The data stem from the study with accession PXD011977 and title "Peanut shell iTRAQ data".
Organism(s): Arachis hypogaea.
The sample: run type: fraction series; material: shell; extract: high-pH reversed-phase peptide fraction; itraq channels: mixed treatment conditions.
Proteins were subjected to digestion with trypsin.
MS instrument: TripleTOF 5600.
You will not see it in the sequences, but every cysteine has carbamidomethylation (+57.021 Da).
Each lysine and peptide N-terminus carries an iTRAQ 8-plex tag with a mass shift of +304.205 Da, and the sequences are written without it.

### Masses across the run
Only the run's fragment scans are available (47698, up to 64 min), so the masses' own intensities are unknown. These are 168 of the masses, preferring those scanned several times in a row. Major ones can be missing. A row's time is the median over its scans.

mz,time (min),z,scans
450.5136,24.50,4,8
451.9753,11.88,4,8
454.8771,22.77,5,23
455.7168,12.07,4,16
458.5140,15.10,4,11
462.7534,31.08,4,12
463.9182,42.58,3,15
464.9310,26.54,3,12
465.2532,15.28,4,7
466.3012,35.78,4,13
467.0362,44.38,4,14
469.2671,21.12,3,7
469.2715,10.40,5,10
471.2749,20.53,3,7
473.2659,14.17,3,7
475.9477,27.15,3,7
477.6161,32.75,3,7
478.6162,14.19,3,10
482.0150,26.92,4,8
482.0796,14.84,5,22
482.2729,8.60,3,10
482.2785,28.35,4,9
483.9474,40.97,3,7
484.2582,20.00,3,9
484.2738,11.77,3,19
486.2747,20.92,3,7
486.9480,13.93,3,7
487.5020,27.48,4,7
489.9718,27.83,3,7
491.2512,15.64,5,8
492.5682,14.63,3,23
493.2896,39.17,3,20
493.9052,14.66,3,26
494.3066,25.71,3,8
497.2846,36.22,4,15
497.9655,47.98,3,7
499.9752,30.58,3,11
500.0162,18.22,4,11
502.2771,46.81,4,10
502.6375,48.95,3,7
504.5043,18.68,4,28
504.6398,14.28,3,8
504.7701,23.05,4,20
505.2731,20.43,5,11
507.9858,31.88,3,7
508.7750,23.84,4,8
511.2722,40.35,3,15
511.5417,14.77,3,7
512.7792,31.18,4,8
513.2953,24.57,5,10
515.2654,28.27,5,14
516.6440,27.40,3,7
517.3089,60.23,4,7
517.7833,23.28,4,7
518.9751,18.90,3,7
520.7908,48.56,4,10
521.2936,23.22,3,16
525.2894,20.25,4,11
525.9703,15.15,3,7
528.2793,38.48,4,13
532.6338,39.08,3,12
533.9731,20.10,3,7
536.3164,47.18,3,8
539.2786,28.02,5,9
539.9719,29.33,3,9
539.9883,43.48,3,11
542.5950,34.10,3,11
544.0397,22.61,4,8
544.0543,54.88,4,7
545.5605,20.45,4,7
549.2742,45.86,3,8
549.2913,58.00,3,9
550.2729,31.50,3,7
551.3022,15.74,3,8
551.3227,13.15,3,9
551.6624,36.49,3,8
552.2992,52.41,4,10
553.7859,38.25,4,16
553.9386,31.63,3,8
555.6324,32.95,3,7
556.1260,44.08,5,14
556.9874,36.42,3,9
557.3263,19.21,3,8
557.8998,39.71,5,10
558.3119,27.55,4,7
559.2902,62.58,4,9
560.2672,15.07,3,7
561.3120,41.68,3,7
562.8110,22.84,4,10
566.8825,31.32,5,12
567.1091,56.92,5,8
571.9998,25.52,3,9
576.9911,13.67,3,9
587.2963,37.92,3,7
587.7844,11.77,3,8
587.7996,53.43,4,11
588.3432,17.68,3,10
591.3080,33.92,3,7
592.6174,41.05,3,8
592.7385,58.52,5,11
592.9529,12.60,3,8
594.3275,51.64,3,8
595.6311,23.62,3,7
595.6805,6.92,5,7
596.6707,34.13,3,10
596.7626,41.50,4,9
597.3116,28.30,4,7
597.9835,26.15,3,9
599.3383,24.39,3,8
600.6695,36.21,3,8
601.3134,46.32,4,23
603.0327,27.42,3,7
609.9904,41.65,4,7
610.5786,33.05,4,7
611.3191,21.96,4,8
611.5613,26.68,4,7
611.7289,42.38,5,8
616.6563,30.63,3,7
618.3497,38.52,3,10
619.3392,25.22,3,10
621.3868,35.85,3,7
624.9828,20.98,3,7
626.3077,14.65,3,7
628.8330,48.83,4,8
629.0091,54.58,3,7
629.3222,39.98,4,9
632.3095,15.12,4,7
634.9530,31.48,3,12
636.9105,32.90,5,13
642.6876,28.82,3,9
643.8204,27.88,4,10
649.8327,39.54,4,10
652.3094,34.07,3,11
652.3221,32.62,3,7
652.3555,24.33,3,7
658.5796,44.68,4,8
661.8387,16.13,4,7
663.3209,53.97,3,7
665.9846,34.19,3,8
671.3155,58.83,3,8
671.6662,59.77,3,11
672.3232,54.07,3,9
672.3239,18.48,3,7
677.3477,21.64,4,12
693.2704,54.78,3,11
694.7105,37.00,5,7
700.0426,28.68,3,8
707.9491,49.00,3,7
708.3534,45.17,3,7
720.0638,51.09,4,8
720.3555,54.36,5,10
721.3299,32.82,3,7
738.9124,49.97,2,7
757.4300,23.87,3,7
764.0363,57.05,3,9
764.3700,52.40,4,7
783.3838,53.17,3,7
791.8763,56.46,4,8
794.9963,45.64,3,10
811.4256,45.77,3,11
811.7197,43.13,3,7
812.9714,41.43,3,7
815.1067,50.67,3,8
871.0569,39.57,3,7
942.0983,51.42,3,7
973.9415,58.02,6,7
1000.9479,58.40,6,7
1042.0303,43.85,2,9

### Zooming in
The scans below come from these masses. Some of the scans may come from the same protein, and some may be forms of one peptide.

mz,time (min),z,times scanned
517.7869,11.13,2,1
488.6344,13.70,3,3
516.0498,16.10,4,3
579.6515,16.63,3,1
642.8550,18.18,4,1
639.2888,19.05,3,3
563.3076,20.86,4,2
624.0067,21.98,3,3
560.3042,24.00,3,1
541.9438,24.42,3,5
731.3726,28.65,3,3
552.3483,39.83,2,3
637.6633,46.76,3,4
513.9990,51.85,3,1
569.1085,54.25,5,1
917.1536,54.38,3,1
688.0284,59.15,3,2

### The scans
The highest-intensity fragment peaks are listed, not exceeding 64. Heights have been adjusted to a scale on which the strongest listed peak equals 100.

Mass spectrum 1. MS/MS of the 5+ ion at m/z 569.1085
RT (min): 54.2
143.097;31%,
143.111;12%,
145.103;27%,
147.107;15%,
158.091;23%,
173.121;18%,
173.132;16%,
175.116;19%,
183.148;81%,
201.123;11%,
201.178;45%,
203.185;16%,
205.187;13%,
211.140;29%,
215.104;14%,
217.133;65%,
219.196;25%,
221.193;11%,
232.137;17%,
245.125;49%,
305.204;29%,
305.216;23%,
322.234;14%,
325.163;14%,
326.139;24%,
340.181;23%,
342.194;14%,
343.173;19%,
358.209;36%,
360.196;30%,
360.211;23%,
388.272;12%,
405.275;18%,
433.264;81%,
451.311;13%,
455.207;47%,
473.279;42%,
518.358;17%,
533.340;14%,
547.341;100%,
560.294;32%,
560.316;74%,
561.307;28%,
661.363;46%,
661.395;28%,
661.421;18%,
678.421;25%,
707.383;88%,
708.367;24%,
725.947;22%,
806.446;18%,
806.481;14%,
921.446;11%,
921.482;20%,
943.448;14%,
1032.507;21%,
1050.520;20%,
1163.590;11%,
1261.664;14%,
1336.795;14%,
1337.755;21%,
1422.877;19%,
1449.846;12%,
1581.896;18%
Peptide matches:
1) QLDKPFLMPIEDVFSIQGR	99%
From: Elongation factor Tu (Ahy_B06g080075, A0A444YGW9)
Peak annotations: 175.116 is y1+, 232.137 is y2+, 360.196 is y3+, 473.279 is y4+, 560.316 is y5+, 707.383 is y6+, 806.446 is y7+, 921.482 is y8+, 1050.520 is y9+, 1163.590 is y10+, 433.264 is b1+, 661.395 is b3+, 547.341 is b4++, 1337.755 is b6+, 725.947 is b7++, 1581.896 is b8+, 158.091 is y1-NH3+, 215.104 is y2-NH3+, 343.173 is y3-NH3+, 1032.507 is y9-H2O+, 405.275 is a1+, 518.358 is a2+, 183.148 is int. PI-CO, 201.123 is int. SI, 211.140 is int. PI, 217.133 is int. PF-CO, 245.125 is int. PF, 340.181 is int. PIE, 358.209 is int. PFL, 455.207 is int. PIED, 661.421 is int. LDK, 305.216 is intact tag

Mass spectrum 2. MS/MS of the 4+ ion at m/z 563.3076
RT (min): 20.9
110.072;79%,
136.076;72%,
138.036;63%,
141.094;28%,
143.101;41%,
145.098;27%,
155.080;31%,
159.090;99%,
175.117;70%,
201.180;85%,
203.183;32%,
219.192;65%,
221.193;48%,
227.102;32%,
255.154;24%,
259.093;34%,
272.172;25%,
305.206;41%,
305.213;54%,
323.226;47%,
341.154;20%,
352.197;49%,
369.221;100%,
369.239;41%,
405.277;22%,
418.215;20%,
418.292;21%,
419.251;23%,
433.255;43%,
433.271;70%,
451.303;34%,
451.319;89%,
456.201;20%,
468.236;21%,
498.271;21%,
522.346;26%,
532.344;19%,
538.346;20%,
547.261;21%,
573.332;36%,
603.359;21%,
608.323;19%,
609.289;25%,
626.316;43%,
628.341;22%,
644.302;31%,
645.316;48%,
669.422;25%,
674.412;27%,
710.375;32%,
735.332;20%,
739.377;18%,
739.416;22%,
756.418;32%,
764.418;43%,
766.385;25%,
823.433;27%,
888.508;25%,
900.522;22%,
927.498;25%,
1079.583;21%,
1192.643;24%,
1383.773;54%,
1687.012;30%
Peptide matches:
1) QLGAVERPLDQLQEPPR	50%
2) QLGAVERPIDQLQEPPR	50%
From: UBX domain-containing protein (Ahy_B01g056071, A0A445AXX4)
Peak annotations for the leading candidate: 175.117 is y1+, 272.172 is y2+, 369.221 is y3+, 498.271 is y4+, 626.316 is y5+, 739.416 is y6+, 1192.643 is y10+, 739.377 is y12++, 433.271 is b1+, 603.359 is b3+, 674.412 is b4+, 1383.773 is b10+, 756.418 is b11++, 255.154 is y2-NH3+, 352.197 is y3-NH3+, 608.323 is y5-H2O+, 609.289 is y5-NH3+, 900.522 is y16-H2O++, 405.277 is a1+, 468.236 is int. LQEP, 305.213 is intact tag

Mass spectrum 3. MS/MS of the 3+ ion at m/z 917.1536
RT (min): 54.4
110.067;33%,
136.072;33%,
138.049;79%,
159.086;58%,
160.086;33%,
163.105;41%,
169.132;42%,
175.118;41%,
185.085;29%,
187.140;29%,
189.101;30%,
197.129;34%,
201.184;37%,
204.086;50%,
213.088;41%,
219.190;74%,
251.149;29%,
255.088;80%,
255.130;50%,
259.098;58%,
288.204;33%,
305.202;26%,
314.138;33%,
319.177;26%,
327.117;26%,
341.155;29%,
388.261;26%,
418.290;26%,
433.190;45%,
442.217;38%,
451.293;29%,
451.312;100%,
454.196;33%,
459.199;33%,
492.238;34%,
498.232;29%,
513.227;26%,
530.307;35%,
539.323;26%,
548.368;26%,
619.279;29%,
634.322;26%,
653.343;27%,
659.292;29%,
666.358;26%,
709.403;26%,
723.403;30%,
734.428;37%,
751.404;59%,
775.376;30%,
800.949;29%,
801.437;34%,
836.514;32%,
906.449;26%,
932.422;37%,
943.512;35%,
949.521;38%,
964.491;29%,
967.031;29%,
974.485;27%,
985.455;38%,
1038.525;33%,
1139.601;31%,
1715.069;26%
Peptide matches: no peptide assigned

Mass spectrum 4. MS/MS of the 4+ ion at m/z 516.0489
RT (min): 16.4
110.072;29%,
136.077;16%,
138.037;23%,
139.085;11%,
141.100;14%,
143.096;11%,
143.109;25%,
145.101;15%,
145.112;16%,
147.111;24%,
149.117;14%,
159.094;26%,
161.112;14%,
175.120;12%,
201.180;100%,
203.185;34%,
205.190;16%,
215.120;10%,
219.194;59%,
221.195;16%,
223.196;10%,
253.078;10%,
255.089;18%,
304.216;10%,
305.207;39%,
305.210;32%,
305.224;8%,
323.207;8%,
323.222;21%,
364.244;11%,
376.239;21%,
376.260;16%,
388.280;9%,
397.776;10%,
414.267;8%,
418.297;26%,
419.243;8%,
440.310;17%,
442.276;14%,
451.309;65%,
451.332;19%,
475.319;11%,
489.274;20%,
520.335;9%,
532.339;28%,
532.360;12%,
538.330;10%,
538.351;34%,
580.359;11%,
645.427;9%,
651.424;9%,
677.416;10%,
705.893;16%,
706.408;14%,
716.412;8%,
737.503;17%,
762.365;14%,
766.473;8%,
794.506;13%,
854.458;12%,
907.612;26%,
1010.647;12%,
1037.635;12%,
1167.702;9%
Peptide matches:
1) KGLMEQDLSK	99%
From: protein-synthesizing GTPase (Ahy_A05g025646, A0A445D960)
Peak annotations: 451.309 is y1+, 538.351 is y2+, 651.424 is y3+, 766.473 is y4+, 737.503 is b1+, 794.506 is b2+, 397.776 is b2++, 907.612 is b3+, 1167.702 is b5+, 705.893 is b7++, 520.335 is y2-H2O+, 305.210 is intact tag

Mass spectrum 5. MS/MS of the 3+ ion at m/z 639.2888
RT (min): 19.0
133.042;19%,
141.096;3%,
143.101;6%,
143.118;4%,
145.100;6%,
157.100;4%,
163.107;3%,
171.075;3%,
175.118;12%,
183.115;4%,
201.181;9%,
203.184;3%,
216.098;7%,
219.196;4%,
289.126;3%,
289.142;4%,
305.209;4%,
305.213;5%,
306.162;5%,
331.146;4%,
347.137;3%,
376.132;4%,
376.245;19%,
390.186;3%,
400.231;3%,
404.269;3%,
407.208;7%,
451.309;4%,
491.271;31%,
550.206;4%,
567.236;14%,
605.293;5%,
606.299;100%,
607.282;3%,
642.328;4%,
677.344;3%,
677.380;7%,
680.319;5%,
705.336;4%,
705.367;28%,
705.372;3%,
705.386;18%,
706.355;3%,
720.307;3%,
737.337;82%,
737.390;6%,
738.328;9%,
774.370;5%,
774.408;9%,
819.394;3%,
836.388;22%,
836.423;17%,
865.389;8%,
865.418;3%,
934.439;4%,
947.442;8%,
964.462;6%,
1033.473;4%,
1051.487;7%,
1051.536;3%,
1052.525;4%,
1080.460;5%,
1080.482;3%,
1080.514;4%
Peptide matches:
1) ADDVCSQVGLCTMR	99%
From: Aspartic proteinase (Ahy_B09g096232, A0A444XJA2)
Peak annotations: 175.118 is y1+, 306.162 is y2+, 407.208 is y3+, 567.236 is y4+, 680.319 is y5+, 737.337 is y6+, 836.423 is y7+, 964.462 is y8+, 1051.487 is y9+, 376.245 is b1+, 491.271 is b2+, 606.299 is b3+, 705.372 is b4+, 865.389 is b5+, 1080.482 is b7+, 289.126 is y2-NH3+, 390.186 is y3-NH3+, 550.206 is y4-NH3+, 720.307 is y6-NH3+, 819.394 is y7-NH3+, 947.442 is y8-NH3+, 1033.473 is y9-H2O+, 934.439 is b6-H2O+, 677.380 is a4+, 216.098 is int. SQ, 331.146 is int. GLC, 347.137 is int. VCS, 376.132 is int. CSQ, 133.042 is imm. C(cam), 305.209 is intact tag

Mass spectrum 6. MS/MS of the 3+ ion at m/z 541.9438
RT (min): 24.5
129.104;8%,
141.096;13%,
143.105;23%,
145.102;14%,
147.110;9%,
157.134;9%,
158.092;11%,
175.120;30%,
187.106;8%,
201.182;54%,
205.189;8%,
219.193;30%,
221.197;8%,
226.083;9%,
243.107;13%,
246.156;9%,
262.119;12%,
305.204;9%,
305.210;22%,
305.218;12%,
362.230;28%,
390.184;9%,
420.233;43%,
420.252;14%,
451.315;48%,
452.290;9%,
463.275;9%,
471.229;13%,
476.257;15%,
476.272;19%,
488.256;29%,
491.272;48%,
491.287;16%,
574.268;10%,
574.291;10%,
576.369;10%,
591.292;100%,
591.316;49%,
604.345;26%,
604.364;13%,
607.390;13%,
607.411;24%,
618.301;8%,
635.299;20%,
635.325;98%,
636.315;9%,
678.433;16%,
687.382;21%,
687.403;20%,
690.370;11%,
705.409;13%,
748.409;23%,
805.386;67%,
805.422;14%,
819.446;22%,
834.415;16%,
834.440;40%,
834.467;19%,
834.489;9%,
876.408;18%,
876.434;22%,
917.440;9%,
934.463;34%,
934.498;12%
Peptide matches:
1) GNDVDAIFNQAR	99%
From: UBX domain-containing protein (Ahy_B01g056071, A0A445AXX4)
Peak annotations: 175.120 is y1+, 246.156 is y2+, 488.256 is y4+, 635.325 is y5+, 748.409 is y6+, 819.446 is y7+, 934.463 is y8+, 362.230 is b1+, 476.272 is b2+, 591.292 is b3+, 690.370 is b4+, 805.386 is b5+, 876.434 is b6+, 158.092 is y1-NH3+, 471.229 is y4-NH3+, 618.301 is y5-NH3+, 917.440 is y8-NH3+, 574.268 is b3-NH3+, 305.210 is intact tag
Likely co-fragmented peptide: DALTEIAGVK (3+), giving 451.315 is y1+, 491.272 is b2+, 604.364 is b3+, 607.411 is y3+, 678.433 is y4+, 705.409 is b4+, 834.440 is b5+

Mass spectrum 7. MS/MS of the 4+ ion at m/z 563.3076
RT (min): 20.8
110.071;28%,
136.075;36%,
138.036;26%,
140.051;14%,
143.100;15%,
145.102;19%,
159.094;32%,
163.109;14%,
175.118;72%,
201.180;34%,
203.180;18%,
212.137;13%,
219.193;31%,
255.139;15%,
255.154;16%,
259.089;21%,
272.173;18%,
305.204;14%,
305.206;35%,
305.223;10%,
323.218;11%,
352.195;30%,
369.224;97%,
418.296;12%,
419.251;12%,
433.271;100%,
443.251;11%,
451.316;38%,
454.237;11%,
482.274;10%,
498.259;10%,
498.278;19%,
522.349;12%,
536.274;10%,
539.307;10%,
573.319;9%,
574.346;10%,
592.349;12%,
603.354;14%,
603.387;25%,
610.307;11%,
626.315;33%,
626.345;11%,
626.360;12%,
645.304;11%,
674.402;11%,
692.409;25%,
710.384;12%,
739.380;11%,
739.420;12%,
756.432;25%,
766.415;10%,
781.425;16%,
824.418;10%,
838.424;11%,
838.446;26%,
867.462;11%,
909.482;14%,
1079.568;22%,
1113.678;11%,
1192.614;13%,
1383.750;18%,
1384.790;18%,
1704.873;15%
Peptide matches:
1) QLGAVERPLDQLQEPPR	50%
2) QLGAVERPIDQLQEPPR	50%
From: UBX domain-containing protein (Ahy_B01g056071, A0A445AXX4)
Peak annotations for the leading candidate: 175.118 is y1+, 272.173 is y2+, 369.224 is y3+, 498.259 is y4+, 626.315 is y5+, 739.420 is y6+, 867.462 is y7+, 1192.614 is y10+, 739.380 is y12++, 824.418 is y14++, 1704.873 is y15+, 909.482 is y16++, 433.271 is b1+, 603.387 is b3+, 674.402 is b4+, 1383.750 is b10+, 692.409 is b10++, 756.432 is b11++, 255.139 is y2-NH3+, 352.195 is y3-NH3+, 539.307 is y9-H2O++, 626.360 is b9-NH3++, 482.274 is int. VERP, 305.206 is intact tag

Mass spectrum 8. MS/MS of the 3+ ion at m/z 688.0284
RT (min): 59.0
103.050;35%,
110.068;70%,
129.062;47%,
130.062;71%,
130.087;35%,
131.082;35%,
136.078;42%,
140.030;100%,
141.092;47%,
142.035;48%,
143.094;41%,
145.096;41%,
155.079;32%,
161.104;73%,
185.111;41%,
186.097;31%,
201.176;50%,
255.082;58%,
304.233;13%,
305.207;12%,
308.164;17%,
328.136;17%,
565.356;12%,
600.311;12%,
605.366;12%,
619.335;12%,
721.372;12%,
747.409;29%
Peptide matches: unknown

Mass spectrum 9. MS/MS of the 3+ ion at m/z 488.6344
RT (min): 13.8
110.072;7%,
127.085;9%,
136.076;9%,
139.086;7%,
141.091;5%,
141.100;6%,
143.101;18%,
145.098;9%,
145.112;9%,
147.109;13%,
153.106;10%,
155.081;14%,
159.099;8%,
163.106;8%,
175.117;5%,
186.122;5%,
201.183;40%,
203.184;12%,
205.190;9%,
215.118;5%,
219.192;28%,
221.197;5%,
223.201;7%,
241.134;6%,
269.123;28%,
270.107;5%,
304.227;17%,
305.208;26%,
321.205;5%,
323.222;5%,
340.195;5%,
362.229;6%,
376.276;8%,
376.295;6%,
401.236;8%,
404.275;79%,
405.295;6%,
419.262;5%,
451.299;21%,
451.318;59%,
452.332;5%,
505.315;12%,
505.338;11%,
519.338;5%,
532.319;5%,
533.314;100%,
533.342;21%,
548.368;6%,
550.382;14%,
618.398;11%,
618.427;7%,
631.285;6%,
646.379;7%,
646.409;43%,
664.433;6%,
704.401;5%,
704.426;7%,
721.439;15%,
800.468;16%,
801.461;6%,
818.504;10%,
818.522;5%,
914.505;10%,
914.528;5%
Peptide matches:
1) VELPGNVK	99%
From: Elongation factor Tu (Ahy_B06g080075, A0A444YGW9)
Peak annotations: 451.318 is y1+, 550.382 is y2+, 664.433 is y3+, 721.439 is y4+, 818.504 is y5+, 404.275 is b1+, 533.314 is b2+, 646.409 is b3+, 800.468 is b5+, 914.528 is b6+, 533.342 is y2-NH3+, 704.426 is y4-NH3+, 801.461 is y5-NH3+, 401.236 is y5-NH3++, 376.295 is a1+, 505.338 is a2+, 618.427 is a3+, 127.085 is int. PG-CO, 155.081 is int. PG, 269.123 is int. PGN, 305.208 is intact tag

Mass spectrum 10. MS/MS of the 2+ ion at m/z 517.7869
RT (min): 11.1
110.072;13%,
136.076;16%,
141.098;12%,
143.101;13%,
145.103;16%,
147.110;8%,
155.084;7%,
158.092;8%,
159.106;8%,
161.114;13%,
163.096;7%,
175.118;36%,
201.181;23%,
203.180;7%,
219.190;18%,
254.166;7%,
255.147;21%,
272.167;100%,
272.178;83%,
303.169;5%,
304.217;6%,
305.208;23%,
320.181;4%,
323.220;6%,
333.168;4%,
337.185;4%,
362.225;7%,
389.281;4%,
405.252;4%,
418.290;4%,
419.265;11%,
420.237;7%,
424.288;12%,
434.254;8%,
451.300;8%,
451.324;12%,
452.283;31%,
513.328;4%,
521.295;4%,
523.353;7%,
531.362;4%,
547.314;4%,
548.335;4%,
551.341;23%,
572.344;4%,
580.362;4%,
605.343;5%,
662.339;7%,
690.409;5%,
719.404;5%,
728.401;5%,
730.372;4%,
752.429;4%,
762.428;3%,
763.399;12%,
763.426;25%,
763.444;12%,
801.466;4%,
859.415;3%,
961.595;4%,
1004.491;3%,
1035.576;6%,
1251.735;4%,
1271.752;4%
Peptide matches: no confident match

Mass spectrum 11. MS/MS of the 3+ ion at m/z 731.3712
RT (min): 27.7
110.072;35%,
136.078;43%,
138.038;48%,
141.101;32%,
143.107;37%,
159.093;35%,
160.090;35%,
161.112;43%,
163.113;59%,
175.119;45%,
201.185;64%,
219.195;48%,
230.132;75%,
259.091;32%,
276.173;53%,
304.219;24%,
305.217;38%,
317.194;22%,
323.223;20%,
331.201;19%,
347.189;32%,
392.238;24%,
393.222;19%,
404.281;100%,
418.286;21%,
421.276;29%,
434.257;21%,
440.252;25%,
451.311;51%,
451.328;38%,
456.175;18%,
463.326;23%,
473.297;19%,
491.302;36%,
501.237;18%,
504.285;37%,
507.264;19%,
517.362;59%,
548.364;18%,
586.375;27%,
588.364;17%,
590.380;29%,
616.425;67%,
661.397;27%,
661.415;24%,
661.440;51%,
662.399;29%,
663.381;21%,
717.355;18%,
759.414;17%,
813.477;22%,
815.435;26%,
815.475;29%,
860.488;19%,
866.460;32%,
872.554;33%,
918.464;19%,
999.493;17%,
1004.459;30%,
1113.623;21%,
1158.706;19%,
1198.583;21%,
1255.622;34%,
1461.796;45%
Peptide matches:
1) SVVAPLIDSSSNPDLDTR isolated at M+2	85%
2) other	15%
From: Uncharacterized protein (Ahy_B02g057240, A0A445ABH1)
Peak annotations: 175.119 is y1+, 276.173 is y2+, 504.285 is y4+, 1004.459 is y9+, 392.238 is b1+, 491.302 is b2+, 590.380 is b3+, 661.415 is b4+, 473.297 is b2-H2O+, 463.326 is a2+, 305.217 is intact tag

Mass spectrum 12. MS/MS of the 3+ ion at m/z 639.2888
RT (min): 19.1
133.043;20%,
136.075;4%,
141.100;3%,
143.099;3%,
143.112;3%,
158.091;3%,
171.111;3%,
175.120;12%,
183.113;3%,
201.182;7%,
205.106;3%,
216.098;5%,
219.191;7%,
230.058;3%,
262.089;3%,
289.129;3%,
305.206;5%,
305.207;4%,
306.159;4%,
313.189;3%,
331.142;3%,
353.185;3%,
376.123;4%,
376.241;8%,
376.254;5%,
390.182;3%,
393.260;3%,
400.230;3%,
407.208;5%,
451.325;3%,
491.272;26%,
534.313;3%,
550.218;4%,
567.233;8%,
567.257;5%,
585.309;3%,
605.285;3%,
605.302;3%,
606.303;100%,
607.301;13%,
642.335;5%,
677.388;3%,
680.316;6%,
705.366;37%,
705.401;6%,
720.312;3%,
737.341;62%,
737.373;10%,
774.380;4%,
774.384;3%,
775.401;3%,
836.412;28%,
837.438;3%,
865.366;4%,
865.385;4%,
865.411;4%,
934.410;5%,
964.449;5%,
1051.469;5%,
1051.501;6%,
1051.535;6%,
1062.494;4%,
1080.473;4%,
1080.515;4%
Same precursor as scan 5 and at about the same time. The peaks in common include scan 5's y2+, y3+, y4+, y5+, y6+, y7+, y8+ and y9+.
Peptide matches:
1) ADDVCSQVGLCTMR	99%
From: Aspartic proteinase (Ahy_B09g096232, A0A444XJA2)
Peak annotations: 175.120 is y1+, 306.159 is y2+, 407.208 is y3+, 567.233 is y4+, 680.316 is y5+, 737.341 is y6+, 836.412 is y7+, 964.449 is y8+, 1051.501 is y9+, 376.254 is b1+, 491.272 is b2+, 606.303 is b3+, 705.366 is b4+, 865.411 is b5+, 1080.473 is b7+, 158.091 is y1-NH3+, 289.129 is y2-NH3+, 390.182 is y3-NH3+, 550.218 is y4-NH3+, 720.312 is y6-NH3+, 934.410 is b6-H2O+, 1062.494 is b7-H2O+, 171.111 is int. GL, 216.098 is int. SQ, 262.089 is int. CT, 331.142 is int. GLC, 376.123 is int. CSQ, 133.043 is imm. C(cam), 305.207 is intact tag, 607.301 is b3+ isotope

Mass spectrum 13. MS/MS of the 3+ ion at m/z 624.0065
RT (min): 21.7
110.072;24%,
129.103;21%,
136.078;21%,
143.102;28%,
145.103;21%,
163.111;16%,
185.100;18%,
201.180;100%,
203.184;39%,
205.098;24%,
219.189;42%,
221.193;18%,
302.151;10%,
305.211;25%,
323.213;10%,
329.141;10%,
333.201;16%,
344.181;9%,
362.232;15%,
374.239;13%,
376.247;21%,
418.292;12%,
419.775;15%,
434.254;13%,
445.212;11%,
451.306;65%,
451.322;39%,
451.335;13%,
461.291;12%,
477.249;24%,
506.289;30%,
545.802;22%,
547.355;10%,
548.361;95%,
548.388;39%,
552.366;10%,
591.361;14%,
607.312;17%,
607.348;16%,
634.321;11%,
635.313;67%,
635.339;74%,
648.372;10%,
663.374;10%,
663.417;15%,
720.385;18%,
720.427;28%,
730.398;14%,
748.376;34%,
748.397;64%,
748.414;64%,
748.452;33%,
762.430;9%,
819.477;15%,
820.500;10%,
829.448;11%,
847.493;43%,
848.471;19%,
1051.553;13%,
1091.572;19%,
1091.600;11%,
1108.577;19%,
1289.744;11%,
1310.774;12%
Peptide matches:
1) SGGELVFGGVDPK	99%
From: Aspartic proteinase (Ahy_B09g096232, A0A444XJA2)
Peak annotations: 451.322 is y1+, 548.361 is y2+, 663.417 is y3+, 819.477 is y5+, 506.289 is b3+, 635.339 is b4+, 748.414 is b5+, 847.493 is b6+, 1051.553 is b8+, 1108.577 is b9+, 730.398 is b5-H2O+, 829.448 is b6-H2O+, 720.427 is a5+, 329.141 is int. GGVD, 305.211 is intact tag

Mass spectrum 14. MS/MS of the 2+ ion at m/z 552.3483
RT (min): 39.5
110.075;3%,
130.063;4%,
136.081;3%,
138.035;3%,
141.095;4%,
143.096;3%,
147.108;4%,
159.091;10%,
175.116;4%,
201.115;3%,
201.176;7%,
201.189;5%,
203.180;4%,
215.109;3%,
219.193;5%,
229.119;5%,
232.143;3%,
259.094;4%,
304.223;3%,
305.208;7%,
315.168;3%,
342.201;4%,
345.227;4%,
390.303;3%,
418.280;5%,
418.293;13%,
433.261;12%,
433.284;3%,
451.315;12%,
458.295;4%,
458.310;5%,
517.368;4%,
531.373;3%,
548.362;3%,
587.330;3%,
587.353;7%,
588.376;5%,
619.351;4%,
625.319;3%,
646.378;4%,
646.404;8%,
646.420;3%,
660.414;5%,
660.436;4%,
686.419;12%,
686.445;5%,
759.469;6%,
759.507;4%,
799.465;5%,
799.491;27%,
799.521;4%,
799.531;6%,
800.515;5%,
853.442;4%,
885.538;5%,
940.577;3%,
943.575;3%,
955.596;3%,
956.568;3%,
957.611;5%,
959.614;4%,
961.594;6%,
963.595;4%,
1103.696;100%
Peptide matches:
1) LVELLGR	99%
From: AIG1-type G domain-containing protein (Ahy_A06g029802, A0A445CUB1)
Peak annotations: 175.116 is y1+, 232.143 is y2+, 345.227 is y3+, 458.310 is y4+, 587.353 is y5+, 686.419 is y6+, 418.293 is b1+, 517.368 is b2+, 646.404 is b3+, 759.507 is b4+, 215.109 is y2-NH3+, 390.303 is a1+, 305.208 is intact tag

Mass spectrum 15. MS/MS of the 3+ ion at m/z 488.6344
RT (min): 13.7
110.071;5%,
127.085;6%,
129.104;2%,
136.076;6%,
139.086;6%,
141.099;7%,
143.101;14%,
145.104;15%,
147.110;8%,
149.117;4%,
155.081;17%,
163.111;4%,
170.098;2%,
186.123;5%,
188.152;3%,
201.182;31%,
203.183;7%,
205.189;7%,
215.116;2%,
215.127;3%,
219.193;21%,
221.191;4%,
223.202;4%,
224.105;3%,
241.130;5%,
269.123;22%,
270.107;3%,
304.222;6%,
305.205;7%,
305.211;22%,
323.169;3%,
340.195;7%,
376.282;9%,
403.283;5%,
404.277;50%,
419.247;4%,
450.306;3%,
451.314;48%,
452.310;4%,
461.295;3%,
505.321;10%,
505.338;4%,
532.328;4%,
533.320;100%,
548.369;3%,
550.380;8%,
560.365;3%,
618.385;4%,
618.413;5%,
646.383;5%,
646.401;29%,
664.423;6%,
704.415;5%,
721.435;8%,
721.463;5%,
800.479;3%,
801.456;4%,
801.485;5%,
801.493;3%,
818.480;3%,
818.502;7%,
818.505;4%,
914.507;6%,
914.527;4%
The same precursor as scan 9 and at about the same time. Shared peaks include scan 9's b3+, b5+, b6+, y1+, y2+, y3+, y4+ and y5+.
Peptide matches:
1) VELPGNVK	99%
From: Elongation factor Tu (Ahy_B06g080075, A0A444YGW9)
Peak annotations: 451.314 is y1+, 550.380 is y2+, 664.423 is y3+, 721.435 is y4+, 818.505 is y5+, 404.277 is b1+, 533.320 is b2+, 646.401 is b3+, 800.479 is b5+, 914.527 is b6+, 704.415 is y4-NH3+, 801.485 is y5-NH3+, 376.282 is a1+, 505.321 is a2+, 618.413 is a3+, 127.085 is int. PG-CO, 155.081 is int. PG, 269.123 is int. PGN, 305.211 is intact tag, 452.310 is y1+ isotope, 801.493 is b5+ isotope

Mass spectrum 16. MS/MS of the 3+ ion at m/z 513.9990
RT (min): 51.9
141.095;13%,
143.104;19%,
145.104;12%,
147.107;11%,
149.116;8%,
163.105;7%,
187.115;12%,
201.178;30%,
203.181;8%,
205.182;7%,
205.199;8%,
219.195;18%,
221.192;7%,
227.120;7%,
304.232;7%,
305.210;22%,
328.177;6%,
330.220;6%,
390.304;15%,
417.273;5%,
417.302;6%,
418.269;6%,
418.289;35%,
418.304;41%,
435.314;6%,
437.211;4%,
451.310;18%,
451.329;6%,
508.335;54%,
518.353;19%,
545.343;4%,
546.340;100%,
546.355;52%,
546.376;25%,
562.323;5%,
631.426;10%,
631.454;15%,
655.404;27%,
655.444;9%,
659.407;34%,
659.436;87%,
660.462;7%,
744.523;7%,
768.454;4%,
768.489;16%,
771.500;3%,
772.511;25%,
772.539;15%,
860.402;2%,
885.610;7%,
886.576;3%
Peptide matches:
1) LQLILFGK	70%
2) LQLLLFGK	30%
From: ADP/ATP translocase (Ahy_B08g093459, A0A444Y6B9)
Peak annotations for the leading candidate: 451.310 is y1+, 508.335 is y2+, 655.404 is y3+, 768.489 is y4+, 418.289 is b1+, 546.355 is b2+, 659.436 is b3+, 772.511 is b4+, 885.610 is b5+, 390.304 is a1+, 518.353 is a2+, 631.454 is a3+, 744.523 is a4+, 305.210 is intact tag

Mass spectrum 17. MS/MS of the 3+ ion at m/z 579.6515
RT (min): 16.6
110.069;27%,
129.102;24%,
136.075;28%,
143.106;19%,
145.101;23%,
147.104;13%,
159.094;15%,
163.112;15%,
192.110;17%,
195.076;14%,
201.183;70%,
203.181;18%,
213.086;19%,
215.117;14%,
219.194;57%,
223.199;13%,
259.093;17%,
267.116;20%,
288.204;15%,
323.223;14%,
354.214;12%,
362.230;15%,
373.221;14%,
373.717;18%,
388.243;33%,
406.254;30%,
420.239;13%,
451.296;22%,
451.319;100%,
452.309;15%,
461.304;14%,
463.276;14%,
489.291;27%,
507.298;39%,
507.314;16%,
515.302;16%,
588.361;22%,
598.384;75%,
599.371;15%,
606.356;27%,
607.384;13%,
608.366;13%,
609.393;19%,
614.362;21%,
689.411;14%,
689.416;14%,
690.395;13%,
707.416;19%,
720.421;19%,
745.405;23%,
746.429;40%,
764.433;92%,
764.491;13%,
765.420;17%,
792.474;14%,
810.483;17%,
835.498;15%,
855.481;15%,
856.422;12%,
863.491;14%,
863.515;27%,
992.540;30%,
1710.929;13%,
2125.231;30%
Peptide matches:
1) TTVTGVEM[Oxidation]FK	99%
From: Elongation factor Tu (Ahy_B06g080075, A0A444YGW9)
Peak annotations: 451.319 is y1+, 598.384 is y2+, 745.405 is y3+, 373.221 is y3++, 406.254 is b1+, 507.314 is b2+, 606.356 is b3+, 707.416 is b4+, 764.433 is b5+, 863.515 is b6+, 992.540 is b7+, 856.422 is y4-H2O+, 489.291 is b2-H2O+, 588.361 is b3-H2O+, 689.411 is b4-H2O+, 746.429 is b5-H2O+, 835.498 is a6+

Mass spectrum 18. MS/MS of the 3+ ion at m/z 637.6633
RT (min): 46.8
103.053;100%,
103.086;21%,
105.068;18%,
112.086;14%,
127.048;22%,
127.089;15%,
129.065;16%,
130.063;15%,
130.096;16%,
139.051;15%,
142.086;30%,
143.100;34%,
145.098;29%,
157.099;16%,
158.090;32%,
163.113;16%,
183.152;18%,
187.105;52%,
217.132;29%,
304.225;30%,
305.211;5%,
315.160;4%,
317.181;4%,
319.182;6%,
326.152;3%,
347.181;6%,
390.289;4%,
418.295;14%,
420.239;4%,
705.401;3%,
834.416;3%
Peptide matches: unassigned

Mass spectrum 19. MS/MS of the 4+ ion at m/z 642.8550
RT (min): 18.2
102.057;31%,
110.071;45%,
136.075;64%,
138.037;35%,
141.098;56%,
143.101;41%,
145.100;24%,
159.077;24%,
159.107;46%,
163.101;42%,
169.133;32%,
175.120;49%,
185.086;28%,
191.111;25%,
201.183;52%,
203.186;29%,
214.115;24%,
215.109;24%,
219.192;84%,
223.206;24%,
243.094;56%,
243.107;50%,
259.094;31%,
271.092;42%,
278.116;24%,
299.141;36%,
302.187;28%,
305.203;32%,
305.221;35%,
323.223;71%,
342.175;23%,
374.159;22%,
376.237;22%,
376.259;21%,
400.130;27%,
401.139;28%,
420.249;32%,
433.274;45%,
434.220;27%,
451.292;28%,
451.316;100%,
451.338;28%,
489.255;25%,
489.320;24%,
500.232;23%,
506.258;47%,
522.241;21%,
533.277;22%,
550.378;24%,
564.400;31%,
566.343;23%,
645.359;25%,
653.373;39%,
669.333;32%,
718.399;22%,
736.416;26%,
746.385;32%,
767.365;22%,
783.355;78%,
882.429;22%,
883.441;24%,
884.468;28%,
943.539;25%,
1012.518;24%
Peptide matches: unidentified

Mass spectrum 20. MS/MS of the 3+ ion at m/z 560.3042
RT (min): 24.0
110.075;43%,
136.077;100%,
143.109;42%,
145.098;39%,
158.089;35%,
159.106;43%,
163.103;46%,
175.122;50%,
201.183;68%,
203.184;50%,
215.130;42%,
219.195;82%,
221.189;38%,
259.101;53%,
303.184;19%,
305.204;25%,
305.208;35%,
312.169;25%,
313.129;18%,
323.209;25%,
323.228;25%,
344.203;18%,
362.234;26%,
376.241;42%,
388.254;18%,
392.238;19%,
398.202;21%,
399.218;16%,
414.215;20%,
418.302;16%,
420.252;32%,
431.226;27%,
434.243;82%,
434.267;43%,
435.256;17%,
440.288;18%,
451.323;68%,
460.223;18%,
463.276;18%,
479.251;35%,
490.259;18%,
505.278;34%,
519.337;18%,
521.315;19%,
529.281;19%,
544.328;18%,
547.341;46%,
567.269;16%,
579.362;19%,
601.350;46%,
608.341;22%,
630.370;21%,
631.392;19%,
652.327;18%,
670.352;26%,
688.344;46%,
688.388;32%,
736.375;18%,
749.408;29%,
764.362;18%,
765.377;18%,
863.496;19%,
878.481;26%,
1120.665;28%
Peptide matches:
1) ELTTEISGLQQR	99%
From: Uncharacterized protein (Ahy_A09g041793, A0A445BDT0)
Peak annotations: 175.122 is y1+, 303.184 is y2+, 431.226 is y3+, 544.328 is y4+, 601.350 is y5+, 688.388 is y6+, 434.267 is b1+, 547.341 is b2+, 749.408 is b4+, 878.481 is b5+, 158.089 is y1-NH3+, 414.215 is y3-NH3+, 670.352 is y6-H2O+, 392.238 is y7-H2O++, 630.370 is b3-H2O+, 519.337 is a2+

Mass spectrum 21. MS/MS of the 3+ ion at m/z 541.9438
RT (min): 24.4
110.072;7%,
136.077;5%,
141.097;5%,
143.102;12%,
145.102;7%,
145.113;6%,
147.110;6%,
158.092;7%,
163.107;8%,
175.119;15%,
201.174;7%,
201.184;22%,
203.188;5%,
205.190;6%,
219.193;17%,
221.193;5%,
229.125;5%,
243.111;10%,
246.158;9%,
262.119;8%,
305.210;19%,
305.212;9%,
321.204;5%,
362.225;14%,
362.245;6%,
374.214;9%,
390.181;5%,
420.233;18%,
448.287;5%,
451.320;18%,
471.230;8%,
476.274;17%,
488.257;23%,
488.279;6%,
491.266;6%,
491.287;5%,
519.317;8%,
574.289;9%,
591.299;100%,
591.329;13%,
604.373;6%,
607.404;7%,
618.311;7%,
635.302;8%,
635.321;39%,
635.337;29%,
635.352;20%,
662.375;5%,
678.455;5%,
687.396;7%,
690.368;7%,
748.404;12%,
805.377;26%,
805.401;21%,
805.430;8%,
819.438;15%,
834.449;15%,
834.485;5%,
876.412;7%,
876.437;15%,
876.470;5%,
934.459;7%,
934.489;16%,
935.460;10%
Same precursor as scan 6 and at about the same time. Recurring here: scan 6's b5+, b6+, y1+, y2+, y4+, y5+, y6+ and y7+.
Peptide matches:
1) GNDVDAIFNQAR	99%
From: UBX domain-containing protein (Ahy_B01g056071, A0A445AXX4)
Peak annotations: 175.119 is y1+, 246.158 is y2+, 374.214 is y3+, 488.257 is y4+, 635.321 is y5+, 748.404 is y6+, 819.438 is y7+, 934.489 is y8+, 362.225 is b1+, 476.274 is b2+, 591.299 is b3+, 690.368 is b4+, 805.401 is b5+, 876.437 is b6+, 158.092 is y1-NH3+, 229.125 is y2-NH3+, 471.230 is y4-NH3+, 618.311 is y5-NH3+, 448.287 is a2+, 662.375 is a4+, 243.111 is int. NQ, 262.119 is int. FN, 390.181 is int. FNQ, 305.212 is intact tag

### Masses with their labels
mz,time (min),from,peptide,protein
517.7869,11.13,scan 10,unknown,-
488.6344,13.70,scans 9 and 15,VELPGNVK,Elongation factor Tu (A0A444YGW9)
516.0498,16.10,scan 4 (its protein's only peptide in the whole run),KGLMEQDLSK,protein-synthesizing GTPase (A0A445D960) (rests on one peptide)
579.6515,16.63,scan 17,TTVTGVEM[Oxidation]FK,Elongation factor Tu (A0A444YGW9)
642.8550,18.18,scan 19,unknown,-
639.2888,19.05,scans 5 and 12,ADDVCSQVGLCTMR,Aspartic proteinase (A0A444XJA2)
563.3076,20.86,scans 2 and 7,QLGAVERPLDQLQEPPR (I or L uncertain),UBX domain-containing protein (A0A445AXX4)
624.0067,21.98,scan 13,SGGELVFGGVDPK,Aspartic proteinase (A0A444XJA2)
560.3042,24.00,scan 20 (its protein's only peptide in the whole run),ELTTEISGLQQR,Uncharacterized protein (A0A445BDT0) (rests on one peptide)
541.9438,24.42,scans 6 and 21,GNDVDAIFNQAR,UBX domain-containing protein (A0A445AXX4)
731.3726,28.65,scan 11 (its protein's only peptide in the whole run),SVVAPLIDSSSNPDLDTR isolated at M+2,Uncharacterized protein (A0A445ABH1) (rests on one peptide)
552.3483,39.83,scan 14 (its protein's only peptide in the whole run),LVELLGR,AIG1-type G domain-containing protein (A0A445CUB1) (rests on one peptide)
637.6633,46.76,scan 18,unknown,-
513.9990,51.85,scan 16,LQLILFGK (I or L uncertain),ADP/ATP translocase (A0A444Y6B9)
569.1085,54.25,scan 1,QLDKPFLMPIEDVFSIQGR,Elongation factor Tu (A0A444YGW9)
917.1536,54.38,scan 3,unknown,-
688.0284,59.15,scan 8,unknown,-

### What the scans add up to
- Scans 1, 9, 15 and 17: 3 peptides of Elongation factor Tu (Ahy_B06g080075, A0A444YGW9). These scans cover residues 264-282, 314-323 and 402-409 of its 454 residues.
- Scans 2, 6, 7 and 21: 2 peptides of UBX domain-containing protein (Ahy_B01g056071, A0A445AXX4). These scans cover residues 59-87 of its 300 residues.
- Scans 5, 12 and 13: 2 peptides of Aspartic proteinase (Ahy_B09g096232, A0A444XJA2). These scans cover residues 236-248 and 342-355 of its 528 residues.